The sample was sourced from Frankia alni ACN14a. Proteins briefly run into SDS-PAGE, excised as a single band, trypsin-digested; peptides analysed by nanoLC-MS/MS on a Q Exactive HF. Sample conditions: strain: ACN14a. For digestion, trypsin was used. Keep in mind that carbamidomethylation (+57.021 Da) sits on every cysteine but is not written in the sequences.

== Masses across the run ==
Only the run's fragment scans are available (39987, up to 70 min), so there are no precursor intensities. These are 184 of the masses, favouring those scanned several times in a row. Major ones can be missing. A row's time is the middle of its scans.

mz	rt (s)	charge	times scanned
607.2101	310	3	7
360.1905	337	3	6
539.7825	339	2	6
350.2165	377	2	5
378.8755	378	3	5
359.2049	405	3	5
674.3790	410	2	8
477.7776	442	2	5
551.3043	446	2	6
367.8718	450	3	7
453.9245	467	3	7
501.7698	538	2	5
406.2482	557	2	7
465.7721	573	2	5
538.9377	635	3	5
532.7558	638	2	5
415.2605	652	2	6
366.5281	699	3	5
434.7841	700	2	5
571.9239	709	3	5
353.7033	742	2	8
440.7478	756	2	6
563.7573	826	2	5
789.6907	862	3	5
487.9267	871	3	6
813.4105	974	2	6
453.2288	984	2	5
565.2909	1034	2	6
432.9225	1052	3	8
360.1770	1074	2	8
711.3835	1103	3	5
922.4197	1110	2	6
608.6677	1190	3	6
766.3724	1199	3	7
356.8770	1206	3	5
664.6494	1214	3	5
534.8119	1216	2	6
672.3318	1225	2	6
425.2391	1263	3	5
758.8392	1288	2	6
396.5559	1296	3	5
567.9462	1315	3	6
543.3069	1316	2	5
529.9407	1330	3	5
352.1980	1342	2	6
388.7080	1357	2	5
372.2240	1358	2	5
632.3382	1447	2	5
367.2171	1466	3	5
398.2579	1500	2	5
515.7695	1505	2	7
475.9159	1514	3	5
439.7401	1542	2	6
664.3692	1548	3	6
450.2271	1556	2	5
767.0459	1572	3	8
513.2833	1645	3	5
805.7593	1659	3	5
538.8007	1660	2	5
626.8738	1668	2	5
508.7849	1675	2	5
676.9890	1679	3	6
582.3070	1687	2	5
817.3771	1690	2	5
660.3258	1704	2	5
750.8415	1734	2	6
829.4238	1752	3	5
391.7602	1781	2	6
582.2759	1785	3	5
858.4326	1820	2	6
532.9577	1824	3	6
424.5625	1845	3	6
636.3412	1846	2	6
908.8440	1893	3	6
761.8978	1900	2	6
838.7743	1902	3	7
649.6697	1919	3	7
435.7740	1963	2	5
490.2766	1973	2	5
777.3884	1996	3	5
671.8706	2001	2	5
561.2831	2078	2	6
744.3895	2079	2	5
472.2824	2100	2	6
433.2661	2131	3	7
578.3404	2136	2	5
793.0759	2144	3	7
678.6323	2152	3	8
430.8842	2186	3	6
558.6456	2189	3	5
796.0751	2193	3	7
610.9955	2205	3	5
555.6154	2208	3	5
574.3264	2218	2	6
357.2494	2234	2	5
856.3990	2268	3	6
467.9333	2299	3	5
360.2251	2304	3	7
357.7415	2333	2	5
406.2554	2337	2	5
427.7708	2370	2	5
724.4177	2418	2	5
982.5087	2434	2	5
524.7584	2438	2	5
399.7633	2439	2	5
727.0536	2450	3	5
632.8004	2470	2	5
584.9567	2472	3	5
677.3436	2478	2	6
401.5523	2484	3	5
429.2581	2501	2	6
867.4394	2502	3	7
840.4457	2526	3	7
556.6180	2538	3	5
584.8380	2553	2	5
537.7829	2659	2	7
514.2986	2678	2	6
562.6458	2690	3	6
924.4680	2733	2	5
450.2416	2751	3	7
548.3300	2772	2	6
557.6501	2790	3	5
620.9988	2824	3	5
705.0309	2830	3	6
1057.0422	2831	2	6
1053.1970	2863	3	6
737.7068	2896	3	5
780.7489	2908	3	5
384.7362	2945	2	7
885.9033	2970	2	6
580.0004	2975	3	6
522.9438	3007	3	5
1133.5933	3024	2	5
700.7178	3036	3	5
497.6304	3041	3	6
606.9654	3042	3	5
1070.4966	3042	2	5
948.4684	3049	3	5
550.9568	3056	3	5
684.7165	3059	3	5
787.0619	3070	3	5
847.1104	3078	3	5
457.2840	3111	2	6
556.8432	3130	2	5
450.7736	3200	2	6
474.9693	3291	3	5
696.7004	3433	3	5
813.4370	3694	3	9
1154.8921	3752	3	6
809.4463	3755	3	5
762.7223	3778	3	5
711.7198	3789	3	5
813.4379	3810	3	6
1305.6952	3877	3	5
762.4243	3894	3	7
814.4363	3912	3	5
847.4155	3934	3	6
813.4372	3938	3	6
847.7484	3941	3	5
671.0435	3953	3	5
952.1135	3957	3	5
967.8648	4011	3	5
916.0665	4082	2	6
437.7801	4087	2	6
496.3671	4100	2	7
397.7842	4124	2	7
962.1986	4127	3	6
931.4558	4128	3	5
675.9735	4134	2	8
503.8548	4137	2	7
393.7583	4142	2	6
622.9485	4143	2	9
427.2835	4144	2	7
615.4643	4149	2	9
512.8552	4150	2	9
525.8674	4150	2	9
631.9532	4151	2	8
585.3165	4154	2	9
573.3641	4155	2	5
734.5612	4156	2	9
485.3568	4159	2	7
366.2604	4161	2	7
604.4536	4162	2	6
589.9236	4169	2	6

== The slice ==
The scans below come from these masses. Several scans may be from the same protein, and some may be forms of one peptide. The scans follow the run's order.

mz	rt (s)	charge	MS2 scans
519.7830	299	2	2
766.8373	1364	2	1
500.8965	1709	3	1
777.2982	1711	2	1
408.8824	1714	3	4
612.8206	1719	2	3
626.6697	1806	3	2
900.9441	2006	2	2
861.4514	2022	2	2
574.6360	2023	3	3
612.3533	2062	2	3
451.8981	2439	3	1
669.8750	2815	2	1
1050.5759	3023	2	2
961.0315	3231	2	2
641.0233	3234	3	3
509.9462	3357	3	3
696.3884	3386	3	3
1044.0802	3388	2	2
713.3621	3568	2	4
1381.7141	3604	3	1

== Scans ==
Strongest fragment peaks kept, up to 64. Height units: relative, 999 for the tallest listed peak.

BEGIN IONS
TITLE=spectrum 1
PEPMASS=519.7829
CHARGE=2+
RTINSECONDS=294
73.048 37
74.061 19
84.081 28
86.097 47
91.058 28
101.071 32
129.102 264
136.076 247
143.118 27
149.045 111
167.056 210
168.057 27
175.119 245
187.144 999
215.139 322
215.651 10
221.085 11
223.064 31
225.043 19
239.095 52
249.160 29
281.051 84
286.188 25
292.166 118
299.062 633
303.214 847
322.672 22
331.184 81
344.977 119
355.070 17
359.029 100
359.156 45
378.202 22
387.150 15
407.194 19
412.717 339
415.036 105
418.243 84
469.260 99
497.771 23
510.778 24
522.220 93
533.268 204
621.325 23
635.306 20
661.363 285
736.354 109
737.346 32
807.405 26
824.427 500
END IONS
Fragment ions: 175.119 y1 +R, 303.214 y2 +K, 418.243 y3 +D, 533.268 y4 +D, 661.363 y5 +K, 331.184 y5++, 824.427 y6 +Y, 412.717 y6++, 469.260 y7++ +L, 215.139 b2 +TL, 378.202 b3 +Y, 621.325 b5 +KD, 736.354 b6 +D, 286.188 y2-NH3, 322.672 y5-NH3++, 807.405 y6-NH3, 74.061 a1, 187.144 a2, 510.778 parent-H2O++, 292.166 int. YK, 359.156 int. KDD, 407.194 int. YKD, 522.220 int. YKDD, 84.081 K-NH3 immonium, 86.097 L/I immonium, 136.076 Y immonium
Possible sequences:
1) TLYKDDKR, 99%

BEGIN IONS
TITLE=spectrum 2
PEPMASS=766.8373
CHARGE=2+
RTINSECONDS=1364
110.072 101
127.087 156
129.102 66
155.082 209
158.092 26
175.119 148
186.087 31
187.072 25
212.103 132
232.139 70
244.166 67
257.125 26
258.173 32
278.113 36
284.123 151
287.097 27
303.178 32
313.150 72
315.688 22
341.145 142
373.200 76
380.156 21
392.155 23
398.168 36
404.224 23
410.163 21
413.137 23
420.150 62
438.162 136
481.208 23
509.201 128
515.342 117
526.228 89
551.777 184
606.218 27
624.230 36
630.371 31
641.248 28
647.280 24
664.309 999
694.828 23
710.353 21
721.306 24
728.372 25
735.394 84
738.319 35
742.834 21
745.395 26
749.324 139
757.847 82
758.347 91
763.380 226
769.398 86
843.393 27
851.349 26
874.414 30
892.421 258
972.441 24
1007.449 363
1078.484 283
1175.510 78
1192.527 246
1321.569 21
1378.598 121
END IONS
Fragment ions: 175.119 y1 +R, 232.139 y2 +G, 303.178 y3 +A, 404.224 y4 +T, 664.309 y6 +P(ox)M(ox), 763.380 y7 +V, 892.421 y8 +E, 1007.449 y9 +D, 1078.484 y10 +A, 1192.527 y11 +N, 1321.569 y12 +E, 1378.598 y13 +G, 738.319 y14++ +P, 155.082 b2 +GP, 212.103 b3 +G, 341.145 b4 +E, 526.228 b6 +NA, 641.248 b7 +D, 158.092 y1-NH3, 647.280 y6-NH3, 874.414 y8-H2O, 1175.510 y11-NH3, 438.162 b5-NH3, 509.201 b6-NH3, 624.230 b7-NH3, 851.349 b9-H2O, 127.087 a2, 313.150 a4, 186.087 int. NA, 187.072 int. GE, 284.123 int. PGE, 398.168 int. PGEN
Possible sequences:
1) GPGENADEVP(ox)M(ox)TAGR, 90%

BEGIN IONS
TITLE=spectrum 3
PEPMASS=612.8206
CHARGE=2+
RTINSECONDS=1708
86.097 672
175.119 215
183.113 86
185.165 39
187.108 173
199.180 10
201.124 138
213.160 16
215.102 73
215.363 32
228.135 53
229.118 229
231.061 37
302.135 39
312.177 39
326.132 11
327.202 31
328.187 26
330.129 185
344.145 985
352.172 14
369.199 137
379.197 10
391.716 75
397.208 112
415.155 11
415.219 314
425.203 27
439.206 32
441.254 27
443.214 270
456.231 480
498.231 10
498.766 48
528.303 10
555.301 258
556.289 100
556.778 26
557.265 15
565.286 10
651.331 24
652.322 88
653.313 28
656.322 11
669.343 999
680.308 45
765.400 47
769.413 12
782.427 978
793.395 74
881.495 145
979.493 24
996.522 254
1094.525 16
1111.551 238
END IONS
Fragment ions: 175.119 y1 +R, 312.177 y2 +H, 369.199 y3 +G, 456.231 y4 +S, 555.301 y5 +V, 669.343 y6 +N, 782.427 y7 +I, 391.716 y7++, 881.495 y8 +V, 441.254 y8++, 996.522 y9 +D, 498.766 y9++, 1111.551 y10 +D, 229.118 b2 +ID, 344.145 b3 +D, 443.214 b4 +V, 769.413 b7 +INV, 352.172 y3-NH3, 439.206 y4-NH3, 651.331 y6-H2O, 765.400 y7-NH3, 979.493 y9-NH3, 1094.525 y10-NH3, 326.132 b3-H2O, 425.203 b4-H2O, 653.313 b6-NH3, 201.124 a2, 415.219 a4, 185.165 int. VI-CO, 187.108 int. VS, 213.160 int. VI, 215.102 int. DV, 228.135 int. IN, 231.061 int. DD, 327.202 int. VIN, 328.187 int. DVI, 330.129 int. DDV, 86.097 L/I immonium
Possible sequences:
1) IDDVINVSGHR, 99%

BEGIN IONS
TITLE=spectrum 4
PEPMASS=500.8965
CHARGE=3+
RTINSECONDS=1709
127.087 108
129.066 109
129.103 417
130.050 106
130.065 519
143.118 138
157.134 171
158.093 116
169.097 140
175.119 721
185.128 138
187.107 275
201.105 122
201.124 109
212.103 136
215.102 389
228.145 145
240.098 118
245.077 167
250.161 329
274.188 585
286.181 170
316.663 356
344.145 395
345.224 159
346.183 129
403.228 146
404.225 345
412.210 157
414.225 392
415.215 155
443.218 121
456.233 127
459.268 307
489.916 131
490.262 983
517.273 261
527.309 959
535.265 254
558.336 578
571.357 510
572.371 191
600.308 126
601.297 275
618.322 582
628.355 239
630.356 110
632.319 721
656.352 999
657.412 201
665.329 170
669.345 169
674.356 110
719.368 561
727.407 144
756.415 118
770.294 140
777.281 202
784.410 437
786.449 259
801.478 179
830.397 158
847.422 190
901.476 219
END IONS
Against scan 2, the neutral mass is about 31.99 Da lighter. Recurring here: that scan's b3, y1 and y4. Shifted by that mass: that scan's y6 to 632.319.
Fragment ions: 175.119 y1 +R, 404.225 y4 +TAG, 535.265 y5 +M, 632.319 y6 +P, 316.663 y6++, 212.103 b3 +GPG, 770.294 b8, 158.093 y1-NH3, 127.087 a2
Possible sequences:
1) GPGENADEVPMTAGR, 90%

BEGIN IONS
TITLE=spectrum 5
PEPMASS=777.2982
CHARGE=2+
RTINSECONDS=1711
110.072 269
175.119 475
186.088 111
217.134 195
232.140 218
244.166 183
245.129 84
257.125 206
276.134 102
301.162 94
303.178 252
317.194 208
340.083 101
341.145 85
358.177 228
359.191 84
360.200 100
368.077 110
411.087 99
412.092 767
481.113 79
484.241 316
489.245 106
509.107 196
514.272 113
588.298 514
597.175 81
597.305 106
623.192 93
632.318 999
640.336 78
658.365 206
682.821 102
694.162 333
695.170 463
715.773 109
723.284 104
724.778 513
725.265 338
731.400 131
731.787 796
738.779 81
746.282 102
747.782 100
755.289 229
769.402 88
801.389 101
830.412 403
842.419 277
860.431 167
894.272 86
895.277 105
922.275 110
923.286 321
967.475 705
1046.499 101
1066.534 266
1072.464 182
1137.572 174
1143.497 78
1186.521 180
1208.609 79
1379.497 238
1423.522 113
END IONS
Compared with scan 2, this peptide measures about 20.92 Da heavier. Recurring here: that scan's y1, y2 and y3.
Fragment ions: 175.119 y1 +R, 232.140 y2 +G, 303.178 y3 +A, 632.318 y6 +PMT, 860.431 y8 +EV, 1046.499 y10 +AD, 694.162 b7, 922.275 b9 +EV, 842.419 y8-H2O
Possible sequences:
1) GPGENADEVPMTAGR and an iron(III) ion in place of three protons (+52.911 Da), position not fixed by the fragments, 90%

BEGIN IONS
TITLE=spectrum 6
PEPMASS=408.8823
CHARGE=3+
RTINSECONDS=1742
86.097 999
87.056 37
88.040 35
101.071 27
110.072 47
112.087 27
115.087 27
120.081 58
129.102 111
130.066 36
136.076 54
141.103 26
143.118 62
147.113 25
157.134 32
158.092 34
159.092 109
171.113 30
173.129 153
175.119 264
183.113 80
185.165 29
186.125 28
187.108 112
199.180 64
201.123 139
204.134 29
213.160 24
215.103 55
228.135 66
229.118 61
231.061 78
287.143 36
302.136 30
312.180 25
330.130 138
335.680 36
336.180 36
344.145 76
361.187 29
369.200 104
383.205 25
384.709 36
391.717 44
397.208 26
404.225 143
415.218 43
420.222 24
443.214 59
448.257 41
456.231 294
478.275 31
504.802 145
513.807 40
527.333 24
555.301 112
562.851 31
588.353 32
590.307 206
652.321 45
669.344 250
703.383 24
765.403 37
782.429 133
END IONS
Same neutral mass as scan 3, at another charge. Shared peaks include scan 3's y1, y2, y3, y4, y5, y6, y7 and y7++.
Fragment ions: 175.119 y1 +R, 312.180 y2 +H, 369.200 y3 +G, 456.231 y4 +S, 555.301 y5 +V, 669.344 y6 +N, 782.429 y7 +I, 391.717 y7++, 229.118 b2 +ID, 344.145 b3 +D, 443.214 b4 +V, 158.092 y1-NH3, 765.403 y7-NH3, 383.205 y7-NH3++, 201.123 a2, 415.218 a4, 185.165 int. VI-CO, 187.108 int. VS, 213.160 int. VI, 215.103 int. DV, 228.135 int. IN, 231.061 int. DD, 330.130 int. DDV, 86.097 L/I immonium, 87.056 N immonium, 88.040 D immonium, 110.072 H immonium, 112.087 R-NH3 immonium
Possible sequences:
1) IDDVINVSGHR, 99%

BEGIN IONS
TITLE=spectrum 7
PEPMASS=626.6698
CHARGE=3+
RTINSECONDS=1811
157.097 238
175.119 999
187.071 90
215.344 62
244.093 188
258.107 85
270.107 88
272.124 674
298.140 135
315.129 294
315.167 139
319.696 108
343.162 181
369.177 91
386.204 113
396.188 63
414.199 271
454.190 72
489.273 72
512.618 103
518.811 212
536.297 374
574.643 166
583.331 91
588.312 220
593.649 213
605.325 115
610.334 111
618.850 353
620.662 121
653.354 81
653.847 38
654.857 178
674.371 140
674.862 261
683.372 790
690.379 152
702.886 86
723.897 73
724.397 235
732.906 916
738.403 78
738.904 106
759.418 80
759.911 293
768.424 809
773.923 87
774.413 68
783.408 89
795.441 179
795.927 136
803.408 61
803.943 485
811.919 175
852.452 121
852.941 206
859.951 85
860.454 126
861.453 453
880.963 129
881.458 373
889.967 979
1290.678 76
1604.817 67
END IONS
Fragment ions: 175.119 y1 +R, 319.696 y5++, 518.811 y8++ +LRE, 583.331 y9++ +E, 618.850 y10++ +A, 683.372 y11++ +E, 732.906 y12++ +V, 768.424 y13++ +A, 803.943 y14++ +A, 536.297 y14+++, 861.453 y15++ +D, 574.643 y15+++, 889.967 y16++ +G, 593.649 y16+++, 157.097 b2 +VG, 272.124 b3 +D, 343.162 b4 +A, 414.199 b5 +A, 852.452 b16++, 610.334 y10-NH3++, 674.371 y11-H2O++, 674.862 y11-NH3++, 723.897 y12-H2O++, 724.397 y12-NH3++, 759.418 y13-H2O++, 759.911 y13-NH3++, 852.941 y15-NH3++, 880.963 y16-H2O++, 881.458 y16-NH3++, 396.188 b5-H2O, 315.167 a4, 386.204 a5, 620.662 parent-H2O+++, 187.071 int. DA, 244.093 int. GDA, 258.107 int. DAA, 315.129 int. GDAA
Possible sequences:
1) VGDAAVEAELREHVARR, 99%

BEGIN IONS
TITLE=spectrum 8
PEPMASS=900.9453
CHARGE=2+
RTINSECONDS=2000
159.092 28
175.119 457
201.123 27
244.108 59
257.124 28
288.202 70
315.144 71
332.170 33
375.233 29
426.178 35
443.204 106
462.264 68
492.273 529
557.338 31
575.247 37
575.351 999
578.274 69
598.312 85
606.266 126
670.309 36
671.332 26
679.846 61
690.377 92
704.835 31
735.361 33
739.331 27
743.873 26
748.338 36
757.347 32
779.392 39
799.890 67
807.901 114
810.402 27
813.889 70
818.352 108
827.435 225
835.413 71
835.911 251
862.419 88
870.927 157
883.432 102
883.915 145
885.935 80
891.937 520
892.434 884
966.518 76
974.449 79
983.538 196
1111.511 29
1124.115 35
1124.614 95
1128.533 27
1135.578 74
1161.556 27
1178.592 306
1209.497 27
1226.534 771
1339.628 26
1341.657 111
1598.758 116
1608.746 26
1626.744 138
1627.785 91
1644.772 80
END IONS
Fragment ions: 175.119 y1 +R, 288.202 y2 +L, 375.233 y3 +S, 462.264 y4 +S, 575.351 y5 +L, 690.377 y6 +D, 827.435 y7 +H, 983.538 y8 +R, 492.273 y8++, 598.312 y10++ +PD, 679.846 y11++ +Y, 743.873 y12++ +Q, 779.392 y13++ +A, 807.901 y14++ +G, 244.108 b2 +WG, 315.144 b3 +A, 443.204 b4 +Q, 606.266 b5 +Y, 818.352 b7 +PD, 974.449 b8 +R, 1111.511 b9 +H, 1226.534 b10 +D, 1339.628 b11 +L, 670.309 b11++, 757.347 b13++ +SS, 813.889 b14++ +L, 557.338 y5-H2O, 810.402 y7-NH3, 966.518 y8-NH3, 1178.592 y10-NH3, 1341.657 y11-NH3, 671.332 y11-NH3++, 735.361 y12-NH3++, 426.178 b4-NH3, 1209.497 b10-NH3, 748.338 b13-H2O++, 1608.746 b14-H2O, 578.274 a5, 891.937 parent-H2O++, 892.434 parent-NH3++, 201.123 int. LS, 257.124 int. GAQ, 159.092 W immonium
Possible sequences:
1) WGAQYPDRHDLSSLR, 99%

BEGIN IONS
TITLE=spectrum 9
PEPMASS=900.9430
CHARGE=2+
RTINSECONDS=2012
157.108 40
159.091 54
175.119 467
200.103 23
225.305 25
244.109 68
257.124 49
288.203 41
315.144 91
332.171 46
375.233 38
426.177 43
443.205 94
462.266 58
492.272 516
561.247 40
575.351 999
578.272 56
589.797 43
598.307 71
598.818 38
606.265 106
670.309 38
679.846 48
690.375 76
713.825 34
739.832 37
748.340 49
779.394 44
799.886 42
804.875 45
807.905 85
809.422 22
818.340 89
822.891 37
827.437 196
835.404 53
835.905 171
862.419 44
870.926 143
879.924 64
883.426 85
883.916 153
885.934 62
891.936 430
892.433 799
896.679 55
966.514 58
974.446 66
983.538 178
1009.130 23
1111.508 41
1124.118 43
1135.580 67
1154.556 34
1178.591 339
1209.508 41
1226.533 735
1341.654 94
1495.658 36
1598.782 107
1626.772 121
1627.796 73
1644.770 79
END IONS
The same precursor as scan 8 and at about the same time. The peaks in common include that scan's y6, y7, y8, y8++, y10++, y11++, y13++ and y14++.
Fragment ions: 175.119 y1 +R, 288.203 y2 +L, 375.233 y3 +S, 462.266 y4 +S, 575.351 y5 +L, 690.375 y6 +D, 827.437 y7 +H, 983.538 y8 +R, 492.272 y8++, 598.307 y10++ +PD, 679.846 y11++ +Y, 779.394 y13++ +AQ, 807.905 y14++ +G, 244.109 b2 +WG, 315.144 b3 +A, 443.205 b4 +Q, 606.265 b5 +Y, 818.340 b7 +PD, 974.446 b8 +R, 1111.508 b9 +H, 1226.533 b10 +D, 670.309 b11++ +L, 713.825 b12++ +S, 1626.772 b14 +SL, 157.108 y1-H2O, 809.422 y7-H2O, 966.514 y8-NH3, 1178.591 y10-NH3, 589.797 y10-NH3++, 1341.654 y11-NH3, 426.177 b4-NH3, 1209.508 b10-NH3, 1495.658 b13-H2O, 748.340 b13-H2O++, 804.875 b14-H2O++, 578.272 a5, 891.936 parent-H2O++, 892.433 parent-NH3++, 200.103 int. AQ, 257.124 int. GAQ, 159.091 W immonium
Possible sequences:
1) WGAQYPDRHDLSSLR, 99%

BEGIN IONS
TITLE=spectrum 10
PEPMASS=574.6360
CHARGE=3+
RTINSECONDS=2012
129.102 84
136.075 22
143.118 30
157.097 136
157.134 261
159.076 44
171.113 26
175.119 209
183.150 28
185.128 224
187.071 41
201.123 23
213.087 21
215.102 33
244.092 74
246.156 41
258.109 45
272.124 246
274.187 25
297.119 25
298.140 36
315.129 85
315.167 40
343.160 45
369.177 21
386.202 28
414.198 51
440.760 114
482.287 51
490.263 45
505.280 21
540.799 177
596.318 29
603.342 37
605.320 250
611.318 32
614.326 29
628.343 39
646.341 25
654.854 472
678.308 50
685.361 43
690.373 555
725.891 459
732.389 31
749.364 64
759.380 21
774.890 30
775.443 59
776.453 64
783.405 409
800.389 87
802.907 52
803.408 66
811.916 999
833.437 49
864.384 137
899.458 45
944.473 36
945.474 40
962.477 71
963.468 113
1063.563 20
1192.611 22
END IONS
Against scan 7, this peptide measures about 156.10 Da lighter. The peaks in common include scan 7's b2, b3, b4, b5 and y1. Shifted by that mass, divided by the ion's charge: scan 7's y8++ to 440.760 (y7++ here), y9++ to 505.280 (y8++ here), y10++ to 540.799 (y9++ here), y11++ to 605.320 (y10++ here), y12++ to 654.854 (y11++ here).
Fragment ions: 175.119 y1 +R, 246.156 y2 +A, 482.287 y4 +HV, 440.760 y7++ +LRE, 505.280 y8++ +E, 540.799 y9++ +A, 605.320 y10++ +E, 654.854 y11++ +V, 690.373 y12++ +A, 725.891 y13++ +A, 783.405 y14++ +D, 811.916 y15++ +G, 157.097 b2 +VG, 272.124 b3 +D, 343.160 b4 +A, 414.198 b5 +A, 1063.563 y9-NH3, 1192.611 y10-NH3, 596.318 y10-H2O++, 646.341 y11-NH3++, 774.890 y14-NH3++, 802.907 y15-H2O++, 803.408 y15-NH3++, 129.102 a2, 315.167 a4, 386.202 a5, 143.118 int. AV-CO, 159.076 int. DA-CO, 171.113 int. AV, 187.071 int. DA, 244.092 int. GDA, 258.109 int. DAA, 315.129 int. GDAA
Possible sequences:
1) VGDAAVEAELREHVAR, 99%

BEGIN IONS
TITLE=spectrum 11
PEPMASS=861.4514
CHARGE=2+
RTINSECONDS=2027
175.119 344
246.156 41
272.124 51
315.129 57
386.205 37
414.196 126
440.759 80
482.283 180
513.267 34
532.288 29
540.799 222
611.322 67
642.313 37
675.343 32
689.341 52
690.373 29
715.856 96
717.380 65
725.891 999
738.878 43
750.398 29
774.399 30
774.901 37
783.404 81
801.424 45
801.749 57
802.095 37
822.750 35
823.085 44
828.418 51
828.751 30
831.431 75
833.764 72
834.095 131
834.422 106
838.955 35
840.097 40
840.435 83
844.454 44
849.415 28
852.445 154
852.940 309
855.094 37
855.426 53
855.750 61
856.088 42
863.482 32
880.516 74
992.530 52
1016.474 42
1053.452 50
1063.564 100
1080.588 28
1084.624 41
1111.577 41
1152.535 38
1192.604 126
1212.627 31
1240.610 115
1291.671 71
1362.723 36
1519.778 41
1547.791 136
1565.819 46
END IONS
The same neutral mass as scan 10, at another charge and at about the same time. The peaks in common include that scan's b5, y1, y2, y4, y9++, y12++, y13++ and y14++.
Fragment ions: 175.119 y1 +R, 246.156 y2 +A, 482.283 y4 +HV, 611.322 y5 +E, 880.516 y7 +LR, 1080.588 y9 +AE, 540.799 y9++, 690.373 y12++ +AVE, 725.891 y13++ +A, 1565.819 y14 +D, 783.404 y14++, 272.124 b3 +VGD, 414.196 b5 +AA, 513.267 b6 +V, 642.313 b7 +E, 1111.577 b11, 1240.610 b12 +E, 689.341 b13++ +H, 738.878 b14++ +V, 1547.791 b15 +A, 774.399 b15++, 750.398 y6-NH3, 863.482 y7-NH3, 992.530 y8-NH3, 1063.564 y9-NH3, 532.288 y9-NH3++, 1192.604 y10-NH3, 1291.671 y11-NH3, 1362.723 y12-NH3, 717.380 y13-NH3++, 774.901 y14-NH3++, 386.205 a5, 1212.627 a12, 1519.778 a15, 852.445 parent-H2O++, 852.940 parent-NH3++, 315.129 int. GDAA
Possible sequences:
1) VGDAAVEAELREHVAR, 99%

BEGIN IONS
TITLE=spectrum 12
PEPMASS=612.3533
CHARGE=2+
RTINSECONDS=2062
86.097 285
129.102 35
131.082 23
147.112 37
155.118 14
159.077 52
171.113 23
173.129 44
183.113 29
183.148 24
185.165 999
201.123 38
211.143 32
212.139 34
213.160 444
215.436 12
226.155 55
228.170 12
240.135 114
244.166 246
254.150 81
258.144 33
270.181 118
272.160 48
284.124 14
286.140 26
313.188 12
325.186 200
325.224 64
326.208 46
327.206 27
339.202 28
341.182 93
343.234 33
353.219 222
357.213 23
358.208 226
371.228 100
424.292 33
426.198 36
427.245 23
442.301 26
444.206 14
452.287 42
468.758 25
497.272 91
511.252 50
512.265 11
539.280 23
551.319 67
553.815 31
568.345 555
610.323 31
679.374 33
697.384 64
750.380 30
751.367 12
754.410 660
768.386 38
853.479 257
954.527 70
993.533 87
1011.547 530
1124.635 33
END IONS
Fragment ions: 147.112 y1 +K, 244.166 y2 +P, 358.208 y3 +N, 568.345 y5 +PI, 697.384 y6 +E, 754.410 y7 +G, 853.479 y8 +V, 427.245 y8++, 954.527 y9 +T, 1011.547 y10 +G, 1124.635 y11 +L, 213.160 b2 +VL, 270.181 b3 +G, 371.228 b4 +T, 129.102 y1-H2O, 226.155 y2-H2O, 341.182 y3-NH3, 551.319 y5-NH3, 679.374 y6-H2O, 468.758 y9-H2O++, 993.533 y10-H2O, 497.272 y10-H2O++, 553.815 y11-H2O++, 353.219 b4-H2O, 452.287 b5-H2O, 185.165 a2, 343.234 a4, 131.082 int. GT-CO, 159.077 int. GT, 171.113 int. LG, 173.129 int. TV-CO, 183.113 int. TV-H2O, 183.148 int. PI-CO, 201.123 int. TV, 211.143 int. PI, 240.135 int. GTV-H2O, 254.150 int. LGT-H2O, 258.144 int. GTV, 272.160 int. LGT, 284.124 int. GEP, 286.140 int. VGE, 325.186 int. PIN, 86.097 L/I immonium
Possible sequences:
1) VLGTVGEPINPK, 99%

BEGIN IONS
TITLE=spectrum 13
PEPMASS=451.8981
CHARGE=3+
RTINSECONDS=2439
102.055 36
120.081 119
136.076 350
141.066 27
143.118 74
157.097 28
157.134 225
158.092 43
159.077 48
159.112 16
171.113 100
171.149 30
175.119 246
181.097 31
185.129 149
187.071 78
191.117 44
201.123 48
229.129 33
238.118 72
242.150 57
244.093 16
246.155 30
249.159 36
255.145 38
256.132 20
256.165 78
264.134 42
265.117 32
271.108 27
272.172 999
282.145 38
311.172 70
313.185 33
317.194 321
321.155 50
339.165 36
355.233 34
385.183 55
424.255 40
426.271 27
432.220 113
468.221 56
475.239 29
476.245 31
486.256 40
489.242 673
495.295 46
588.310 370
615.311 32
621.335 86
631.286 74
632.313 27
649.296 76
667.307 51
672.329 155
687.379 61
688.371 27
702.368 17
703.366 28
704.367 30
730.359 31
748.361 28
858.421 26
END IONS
Fragment ions: 175.119 y1 +R, 246.155 y2 +A, 317.194 y3 +A, 432.220 y4 +D, 489.242 y5 +G, 588.310 y6 +V, 687.379 y7 +V, 476.245 y9++ +TY, 667.307 b6, 158.092 y1-NH3, 229.129 y2-NH3, 385.183 b4-H2O, 649.296 b6-H2O, 748.361 b7-H2O, 157.097 int. VG, 159.077 int. DA-CO, 187.071 int. DA, 244.093 int. GDA, 265.117 int. TY, 120.081 F immonium, 136.076 Y immonium
Possible sequences:
1) FGPTTYVVGDAAR, 99%
Likely also present: ALAVAASVGEVDPR/3 at m/z 452.25, with 185.129 b2, 256.165 b3, 272.172 y2, 355.233 b4, 426.271 b5, 615.311 y5, 672.329 y6

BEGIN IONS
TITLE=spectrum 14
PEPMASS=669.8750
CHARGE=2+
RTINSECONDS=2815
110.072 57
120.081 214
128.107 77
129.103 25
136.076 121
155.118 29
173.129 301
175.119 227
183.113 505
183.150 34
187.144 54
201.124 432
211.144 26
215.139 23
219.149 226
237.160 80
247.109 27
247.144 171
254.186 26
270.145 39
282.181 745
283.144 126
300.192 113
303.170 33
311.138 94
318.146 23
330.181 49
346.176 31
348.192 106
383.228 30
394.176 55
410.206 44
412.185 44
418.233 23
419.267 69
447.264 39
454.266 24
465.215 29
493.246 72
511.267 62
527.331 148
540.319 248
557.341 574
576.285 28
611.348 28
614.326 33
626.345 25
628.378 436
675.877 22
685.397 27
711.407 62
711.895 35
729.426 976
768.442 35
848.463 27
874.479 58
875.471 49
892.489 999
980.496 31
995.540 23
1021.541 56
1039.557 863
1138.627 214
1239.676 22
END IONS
Fragment ions: 175.119 y1 +R, 557.341 y5, 628.378 y6 +A, 729.426 y7 +T, 892.489 y8 +Y, 1039.557 y9 +F, 1138.627 y10 +V, 1239.676 y11 +T, 201.124 b2 +VT, 300.192 b3 +V, 447.264 b4 +F, 540.319 y5-NH3, 611.348 y6-NH3, 874.479 y8-H2O, 875.471 y8-NH3, 1021.541 y9-H2O, 183.113 b2-H2O, 282.181 b3-H2O, 173.129 a2, 419.267 a4, 219.149 int. VF-CO, 247.144 int. VF, 270.145 int. TAP, 283.144 int. FY-CO, 311.138 int. FY, 330.181 int. TVF-H2O, 348.192 int. TVF, 383.228 int. PTAI, 394.176 int. FYT-H2O, 410.206 int. VFY, 412.185 int. FYT, 120.081 F immonium, 136.076 Y immonium
Possible sequences:
1) VTVFYTAPTAIR, 99%

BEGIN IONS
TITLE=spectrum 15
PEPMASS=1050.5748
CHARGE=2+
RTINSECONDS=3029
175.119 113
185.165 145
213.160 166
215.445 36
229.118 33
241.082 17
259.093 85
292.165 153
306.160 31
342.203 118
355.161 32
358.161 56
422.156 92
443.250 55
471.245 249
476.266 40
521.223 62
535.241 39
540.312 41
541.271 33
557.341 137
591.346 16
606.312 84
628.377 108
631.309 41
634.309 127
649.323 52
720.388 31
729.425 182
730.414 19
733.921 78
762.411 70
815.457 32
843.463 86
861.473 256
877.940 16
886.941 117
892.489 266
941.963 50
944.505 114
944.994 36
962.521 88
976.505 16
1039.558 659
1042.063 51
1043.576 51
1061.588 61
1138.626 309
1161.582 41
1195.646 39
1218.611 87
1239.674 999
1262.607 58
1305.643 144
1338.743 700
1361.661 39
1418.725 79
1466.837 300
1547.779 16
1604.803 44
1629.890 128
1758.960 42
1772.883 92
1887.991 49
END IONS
Compared with scan 14, this peptide measures about 761.40 Da heavier. Recurring here: that scan's y1, y5, y6, y7, y8, y9, y10 and y11. Shifted by that mass: scan 14's b2 to 962.521 (b8 here), b3 to 1061.588 (b9 here).
Fragment ions: 175.119 y1 +R, 557.341 y5, 628.377 y6 +A, 729.425 y7 +T, 892.489 y8 +Y, 1039.558 y9 +F, 1138.626 y10 +V, 1239.674 y11 +T, 1338.743 y12 +V, 1466.837 y13 +K, 733.921 y13++, 1629.890 y14 +Y, 815.457 y14++, 1887.991 y16 +EE, 944.505 y16++, 213.160 b2 +IV, 342.203 b3 +E, 471.245 b4 +E, 634.309 b5 +Y, 762.411 b6 +K, 861.473 b7 +V, 962.521 b8 +T, 1061.588 b9 +V, 540.312 y5-NH3, 843.463 b7-H2O, 1043.576 b9-H2O, 185.165 a2, 443.250 a4, 606.312 a5, 1042.063 parent-NH3++, 229.118 int. VE, 241.082 int. EE-H2O, 259.093 int. EE, 292.165 int. YK, 358.161 int. VEE, 422.156 int. EEY, 521.223 int. VEEY
Possible sequences:
1) IVEEYKVTVFYTAPTAIR, 99%

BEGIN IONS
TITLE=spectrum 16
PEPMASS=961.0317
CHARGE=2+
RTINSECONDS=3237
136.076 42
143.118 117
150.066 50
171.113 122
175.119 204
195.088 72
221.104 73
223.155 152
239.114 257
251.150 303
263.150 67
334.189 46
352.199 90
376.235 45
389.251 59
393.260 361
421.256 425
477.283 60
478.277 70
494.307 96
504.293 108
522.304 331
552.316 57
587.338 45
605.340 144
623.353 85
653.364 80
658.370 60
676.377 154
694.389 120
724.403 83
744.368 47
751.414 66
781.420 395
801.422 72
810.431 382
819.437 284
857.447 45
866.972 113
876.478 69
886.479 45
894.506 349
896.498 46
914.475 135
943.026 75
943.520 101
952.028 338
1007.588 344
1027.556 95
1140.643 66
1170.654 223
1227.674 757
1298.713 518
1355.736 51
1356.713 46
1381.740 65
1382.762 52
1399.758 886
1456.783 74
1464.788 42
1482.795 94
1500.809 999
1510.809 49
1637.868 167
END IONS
Fragment ions: 175.119 y1 +R, 389.251 y3 +TL, 552.316 y4 +Y, 653.364 y5 +T, 724.403 y6 +A, 781.420 y7 +G, 894.506 y8 +L, 1007.588 y9 +L, 1170.654 y10 +Y, 1227.674 y11 +G, 1298.713 y12 +A, 1399.758 y13 +T, 1500.809 y14 +T, 1637.868 y15 +H, 819.437 y15++, 171.113 b2 +GI, 421.256 b4 +LH, 522.304 b5 +T, 623.353 b6 +T, 694.389 b7 +A, 751.414 b8 +G, 914.475 b9 +Y, 1027.556 b10 +L, 1140.643 b11 +L, 1381.740 y13-H2O, 1482.795 y14-H2O, 810.431 y15-H2O++, 866.972 y16-H2O++, 605.340 b6-H2O, 676.377 b7-H2O, 143.118 a2, 393.260 a4, 494.307 a5, 886.479 a9, 952.028 parent-H2O++, 221.104 int. HT-H2O, 223.155 int. LH-CO, 239.114 int. HT, 251.150 int. LH, 334.189 int. LHT-H2O, 352.199 int. LHT, 136.076 Y immonium
Possible sequences:
1) GILHTTAGYLLGATYTLR, 99%

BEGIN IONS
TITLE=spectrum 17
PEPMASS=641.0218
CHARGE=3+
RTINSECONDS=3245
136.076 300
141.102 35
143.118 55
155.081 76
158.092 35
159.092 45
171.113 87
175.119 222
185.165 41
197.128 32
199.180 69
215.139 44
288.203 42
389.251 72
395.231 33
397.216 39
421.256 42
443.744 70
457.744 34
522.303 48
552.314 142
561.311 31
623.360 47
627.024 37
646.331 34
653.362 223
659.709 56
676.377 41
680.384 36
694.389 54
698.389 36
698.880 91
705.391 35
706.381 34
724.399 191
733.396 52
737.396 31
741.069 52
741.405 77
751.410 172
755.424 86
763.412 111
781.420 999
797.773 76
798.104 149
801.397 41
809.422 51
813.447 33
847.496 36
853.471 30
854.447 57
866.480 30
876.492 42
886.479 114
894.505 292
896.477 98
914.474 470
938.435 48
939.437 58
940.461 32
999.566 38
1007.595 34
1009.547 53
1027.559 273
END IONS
The same neutral mass as scan 16, at another charge and at about the same time. The peaks in common include scan 16's y1, y3, y4, y5, y6, y7, y8 and y9.
Fragment ions: 175.119 y1 +R, 288.203 y2 +L, 389.251 y3 +T, 552.314 y4 +Y, 653.362 y5 +T, 724.399 y6 +A, 781.420 y7 +G, 894.505 y8 +L, 1007.595 y9 +L, 171.113 b2 +GI, 421.256 b4 +LH, 522.303 b5 +T, 694.389 b7 +TA, 751.410 b8 +G, 914.474 b9 +Y, 457.744 b9++, 1027.559 b10 +L, 158.092 y1-NH3, 763.412 y7-H2O, 876.492 y8-H2O, 676.377 b7-H2O, 733.396 b8-H2O, 1009.547 b10-H2O, 143.118 a2, 886.479 a9, 999.566 a10, 197.128 int. TL-H2O, 215.139 int. TL, 136.076 Y immonium
Possible sequences:
1) GILHTTAGYLLGATYTLR, 99%

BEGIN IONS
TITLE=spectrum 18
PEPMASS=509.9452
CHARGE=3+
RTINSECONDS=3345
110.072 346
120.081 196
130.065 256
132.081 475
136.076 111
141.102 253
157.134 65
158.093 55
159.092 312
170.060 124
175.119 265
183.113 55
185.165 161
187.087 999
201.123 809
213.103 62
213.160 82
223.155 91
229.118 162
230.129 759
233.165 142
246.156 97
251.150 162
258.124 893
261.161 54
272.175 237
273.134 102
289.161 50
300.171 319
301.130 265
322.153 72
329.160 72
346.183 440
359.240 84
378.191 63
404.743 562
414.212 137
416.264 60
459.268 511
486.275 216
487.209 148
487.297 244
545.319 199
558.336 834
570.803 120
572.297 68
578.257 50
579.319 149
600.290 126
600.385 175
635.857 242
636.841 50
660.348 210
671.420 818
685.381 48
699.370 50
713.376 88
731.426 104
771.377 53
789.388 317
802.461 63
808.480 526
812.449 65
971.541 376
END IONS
Fragment ions: 175.119 y1 +R, 289.161 y3 +GG, 346.183 y4 +G, 459.268 y5 +I, 558.336 y6 +V, 671.420 y7 +L, 808.480 y8 +H, 404.743 y8++, 971.541 y9 +Y, 486.275 y9++, 579.319 y10++ +W, 635.857 y11++ +L, 258.124 b2 +AW, 158.093 y1-NH3, 329.160 y4-NH3, 570.803 y10-NH3++, 230.129 a2, 185.165 int. LV-CO, 213.160 int. LV, 223.155 int. HL-CO, 251.150 int. HL, 272.175 int. WL-CO, 273.134 int. YH-CO, 300.171 int. WL, 301.130 int. YH, 414.212 int. YHL, 487.209 int. WYH, 600.290 int. LWYH, 110.072 H immonium, 136.076 Y immonium, 159.092 W immonium
Possible sequences:
1) AWLWYHLVIGGGR, 99%

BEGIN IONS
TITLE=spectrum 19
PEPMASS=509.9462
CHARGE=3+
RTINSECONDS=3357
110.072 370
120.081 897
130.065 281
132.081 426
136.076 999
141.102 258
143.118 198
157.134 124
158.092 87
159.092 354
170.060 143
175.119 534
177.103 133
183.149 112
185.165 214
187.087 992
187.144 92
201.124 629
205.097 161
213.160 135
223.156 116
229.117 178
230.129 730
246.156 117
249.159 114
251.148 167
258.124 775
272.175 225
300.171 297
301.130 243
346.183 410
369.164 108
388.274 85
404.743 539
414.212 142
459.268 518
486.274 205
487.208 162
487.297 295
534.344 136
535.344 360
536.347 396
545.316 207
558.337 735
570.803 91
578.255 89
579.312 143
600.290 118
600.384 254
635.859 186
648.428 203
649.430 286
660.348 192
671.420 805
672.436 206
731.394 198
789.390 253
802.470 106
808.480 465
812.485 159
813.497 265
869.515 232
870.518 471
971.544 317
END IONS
The same precursor as scan 18 and at about the same time. Shared peaks include that scan's y6, y7, y8, y8++, y9, y9++, y10++ and y11++.
Fragment ions: 175.119 y1 +R, 346.183 y4 +GGG, 459.268 y5 +I, 558.337 y6 +V, 671.420 y7 +L, 808.480 y8 +H, 404.743 y8++, 971.544 y9 +Y, 486.274 y9++, 579.312 y10++ +W, 635.859 y11++ +L, 258.124 b2 +AW, 158.092 y1-NH3, 570.803 y10-NH3++, 230.129 a2, 185.165 int. LV-CO, 213.160 int. LV, 272.175 int. WL-CO, 300.171 int. WL, 301.130 int. YH, 414.212 int. YHL, 487.208 int. WYH, 600.290 int. LWYH, 110.072 H immonium, 136.076 Y immonium, 159.092 W immonium
Possible sequences:
1) AWLWYHLVIGGGR, 99%

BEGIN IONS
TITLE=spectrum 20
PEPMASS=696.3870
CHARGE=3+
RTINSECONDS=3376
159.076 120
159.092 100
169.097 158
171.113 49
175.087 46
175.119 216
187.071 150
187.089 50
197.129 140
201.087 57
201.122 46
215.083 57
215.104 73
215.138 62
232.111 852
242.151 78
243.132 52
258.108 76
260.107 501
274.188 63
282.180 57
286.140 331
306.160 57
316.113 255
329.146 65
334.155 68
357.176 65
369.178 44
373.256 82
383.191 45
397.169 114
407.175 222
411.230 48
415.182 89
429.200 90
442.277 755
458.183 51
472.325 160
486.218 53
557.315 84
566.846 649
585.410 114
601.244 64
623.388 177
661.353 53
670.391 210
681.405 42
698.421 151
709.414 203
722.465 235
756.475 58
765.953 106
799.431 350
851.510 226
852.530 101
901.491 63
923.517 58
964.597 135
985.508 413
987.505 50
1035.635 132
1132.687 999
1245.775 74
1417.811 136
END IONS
Fragment ions: 175.119 y1 +R, 274.188 y2 +V, 373.256 y3 +V, 472.325 y4 +V, 585.410 y5 +I, 722.465 y6 +H, 851.510 y7 +E, 964.597 y8 +L, 1035.635 y9 +A, 1132.687 y10 +P, 566.846 y10++, 1245.775 y11 +L, 623.388 y11++, 1417.811 y13 +GD, 709.414 y13++, 765.953 y14++ +L, 923.517 y17++ +DAE, 242.151 b3 +AAV, 357.176 b4 +D, 282.180 int. LPA, 286.140 int. AVD, 316.113 int. DAE, 383.191 int. GDLP, 415.182 int. VDAE, 429.200 int. DAEL
Possible sequences:
1) AAVDAELGDLPALEHIVVVR, 99%

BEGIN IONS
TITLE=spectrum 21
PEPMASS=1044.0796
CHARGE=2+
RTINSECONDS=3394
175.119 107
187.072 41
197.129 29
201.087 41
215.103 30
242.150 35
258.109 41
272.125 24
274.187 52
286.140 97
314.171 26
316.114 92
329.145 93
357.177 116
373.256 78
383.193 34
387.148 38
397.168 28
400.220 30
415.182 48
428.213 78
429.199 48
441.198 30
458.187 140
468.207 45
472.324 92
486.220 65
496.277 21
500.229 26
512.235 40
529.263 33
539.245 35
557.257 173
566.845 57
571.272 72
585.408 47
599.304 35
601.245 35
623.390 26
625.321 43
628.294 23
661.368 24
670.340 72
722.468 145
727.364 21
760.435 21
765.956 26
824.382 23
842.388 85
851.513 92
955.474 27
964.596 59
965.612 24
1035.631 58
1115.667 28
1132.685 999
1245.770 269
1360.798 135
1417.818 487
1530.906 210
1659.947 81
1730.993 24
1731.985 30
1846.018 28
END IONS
Same neutral mass as scan 20, at another charge and at about the same time. Recurring here: scan 20's y8, y9, y10, y10++, y11, y11++, y13 and y14++.
Fragment ions: 175.119 y1 +R, 274.187 y2 +V, 373.256 y3 +V, 472.324 y4 +V, 585.408 y5 +I, 722.468 y6 +H, 851.513 y7 +E, 964.596 y8 +L, 1035.631 y9 +A, 1132.685 y10 +P, 566.845 y10++, 1245.770 y11 +L, 623.390 y11++, 1360.798 y12 +D, 1417.818 y13 +G, 1530.906 y14 +L, 765.956 y14++, 1659.947 y15 +E, 1730.993 y16 +A, 1846.018 y17 +D, 242.150 b3 +AAV, 357.177 b4 +D, 428.213 b5 +A, 557.257 b6 +E, 670.340 b7 +L, 727.364 b8 +G, 842.388 b9 +D, 955.474 b10 +L, 1115.667 y10-NH3, 539.245 b6-H2O, 824.382 b9-H2O, 400.220 a5, 529.263 a6, 187.072 int. DA, 201.087 int. AE, 215.103 int. VD, 286.140 int. AVD, 314.171 int. AEL, 316.114 int. DAE, 383.193 int. GDLP, 415.182 int. VDAE, 429.199 int. DAEL, 661.368 int. PALEHI, 1731.985 y16 iso1
Possible sequences:
1) AAVDAELGDLPALEHIVVVR, 99%

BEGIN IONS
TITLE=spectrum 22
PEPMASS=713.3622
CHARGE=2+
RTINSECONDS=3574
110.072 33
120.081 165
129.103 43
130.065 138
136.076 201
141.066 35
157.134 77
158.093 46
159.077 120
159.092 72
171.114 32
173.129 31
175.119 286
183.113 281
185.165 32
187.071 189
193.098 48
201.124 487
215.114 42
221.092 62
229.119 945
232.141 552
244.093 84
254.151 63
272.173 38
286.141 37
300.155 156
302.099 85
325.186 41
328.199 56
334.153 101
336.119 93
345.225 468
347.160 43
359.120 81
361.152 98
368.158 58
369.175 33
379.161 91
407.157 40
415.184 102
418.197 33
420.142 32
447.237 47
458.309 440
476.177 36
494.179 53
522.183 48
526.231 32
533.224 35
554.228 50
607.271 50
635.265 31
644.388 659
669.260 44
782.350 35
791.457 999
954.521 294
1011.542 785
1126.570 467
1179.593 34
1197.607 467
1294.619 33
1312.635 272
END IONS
Fragment ions: 175.119 y1 +R, 232.141 y2 +G, 345.225 y3 +I, 458.309 y4 +I, 644.388 y5 +W, 791.457 y6 +F, 954.521 y7 +Y, 1011.542 y8 +G, 1126.570 y9 +D, 1197.607 y10 +A, 1312.635 y11 +D, 229.119 b2 +LD, 300.155 b3 +A, 415.184 b4 +D, 635.265 b6 +GY, 158.093 y1-NH3, 215.114 y2-NH3, 328.199 y3-NH3, 1179.593 y10-H2O, 1294.619 y11-H2O, 201.124 a2, 607.271 a6, 159.077 int. DA-CO, 171.114 int. IG, 187.071 int. DA, 193.098 int. GY-CO, 221.092 int. GY, 244.093 int. ADG, 302.099 int. DAD, 334.153 int. FW, 336.119 int. DGY, 359.120 int. DADG, 368.158 int. GYF, 407.157 int. ADGY, 447.237 int. FWI, 120.081 F immonium, 136.076 Y immonium, 159.092 W immonium
Possible sequences:
1) LDADGYFWIIGR, 99%

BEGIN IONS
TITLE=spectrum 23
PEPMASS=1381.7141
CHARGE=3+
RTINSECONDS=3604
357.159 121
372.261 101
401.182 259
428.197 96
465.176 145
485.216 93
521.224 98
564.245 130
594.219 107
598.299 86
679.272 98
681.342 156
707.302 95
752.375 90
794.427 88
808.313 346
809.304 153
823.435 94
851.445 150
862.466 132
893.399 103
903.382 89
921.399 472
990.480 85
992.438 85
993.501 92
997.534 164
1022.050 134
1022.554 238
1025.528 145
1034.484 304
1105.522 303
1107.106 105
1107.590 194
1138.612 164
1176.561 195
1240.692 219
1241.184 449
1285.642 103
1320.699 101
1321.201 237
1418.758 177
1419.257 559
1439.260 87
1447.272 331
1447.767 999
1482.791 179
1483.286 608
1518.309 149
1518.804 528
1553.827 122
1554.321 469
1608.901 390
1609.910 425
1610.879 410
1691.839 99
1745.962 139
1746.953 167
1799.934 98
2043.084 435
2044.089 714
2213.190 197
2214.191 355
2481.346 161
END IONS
Fragment ions: 372.261 y3 +KPK, 862.466 y9, 1025.528 y10 +Y, 1138.612 y11 +L, 1608.901 y15, 1745.962 y16 +H, 2043.084 y19 +PAE, 1022.050 y19++, 2213.190 y21 +GL, 1107.106 y21++, 1240.692 y24++ +PAV, 1320.699 y25++ +C, 1418.758 y27++ +PV, 1447.272 y28++ +G, 1482.791 y29++ +A, 1518.309 y30++ +A, 1553.827 y31++ +A, 401.182 b3 +DVW, 564.245 b4 +Y, 679.272 b5 +D, 808.313 b6 +E, 921.399 b7 +L, 1034.484 b8 +L, 1105.522 b9 +A, 1176.561 b10 +A, 903.382 b7-H2O, 357.159 int. PVC, 428.197 int. VCPA, 465.176 int. WYD, 521.224 int. YDEL, 594.219 int. WYDE, 1022.554 y19++ iso1, 1241.184 y24++ iso1, 1321.201 y25++ iso1, 1419.257 y27++ iso1, 1447.767 y28++ iso1, 1483.286 y29++ iso1, 1518.804 y30++ iso1, 1554.321 y31++ iso1, 1609.910 y15 iso1, 1746.953 y16 iso1, 2044.089 y19 iso1, 2214.191 y21 iso1
Possible sequences:
1) DVWYDELLAAAGPVCPAVGLPAEHPLFILYSSGSTAKPK with an M+3 precursor, 99%

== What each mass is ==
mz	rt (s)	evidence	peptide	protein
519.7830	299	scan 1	TLYKDDKR	acs
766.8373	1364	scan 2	GPGENADEVP(ox)M(ox)TAGR	acs
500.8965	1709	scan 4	GPGENADEVPMTAGR	acs
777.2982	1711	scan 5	GPGENADEVPMTAGR + an iron(III) ion in place of three protons (+52.911 Da) (site open)	acs
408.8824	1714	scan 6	IDDVINVSGHR	acs
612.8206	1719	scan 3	IDDVINVSGHR	acs
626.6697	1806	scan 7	VGDAAVEAELREHVARR	acs
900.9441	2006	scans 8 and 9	WGAQYPDRHDLSSLR	acs
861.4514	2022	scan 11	VGDAAVEAELREHVAR	acs
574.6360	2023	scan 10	VGDAAVEAELREHVAR	acs
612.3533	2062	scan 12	VLGTVGEPINPK	acs
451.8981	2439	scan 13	FGPTTYVVGDAAR	acs
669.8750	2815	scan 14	VTVFYTAPTAIR	acs
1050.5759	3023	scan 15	IVEEYKVTVFYTAPTAIR	acs
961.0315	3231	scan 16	GILHTTAGYLLGATYTLR	acs
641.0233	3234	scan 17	GILHTTAGYLLGATYTLR	acs
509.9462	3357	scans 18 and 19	AWLWYHLVIGGGR	acs
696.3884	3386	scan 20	AAVDAELGDLPALEHIVVVR	acs
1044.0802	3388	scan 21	AAVDAELGDLPALEHIVVVR	acs
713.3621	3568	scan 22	LDADGYFWIIGR	acs
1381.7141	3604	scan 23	DVWYDELLAAAGPVCPAVGLPAEHPLFILYSSGSTAKPK with an M+3 precursor	acs

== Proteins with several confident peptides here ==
- Scans 1, 2, 3, 4, 5, 6, 7, 8, 9, 10, 11, 12, 13, 14, 15, 16, 17, 18, 19, 20, 21, 22 and 23: 15 peptides of Acetate--CoA ligase (acs, Q0RDF8). These scans cover residues 240-331, 387-404, 409-448, 517-524, 533-568 and 612-628 of its 692 residues.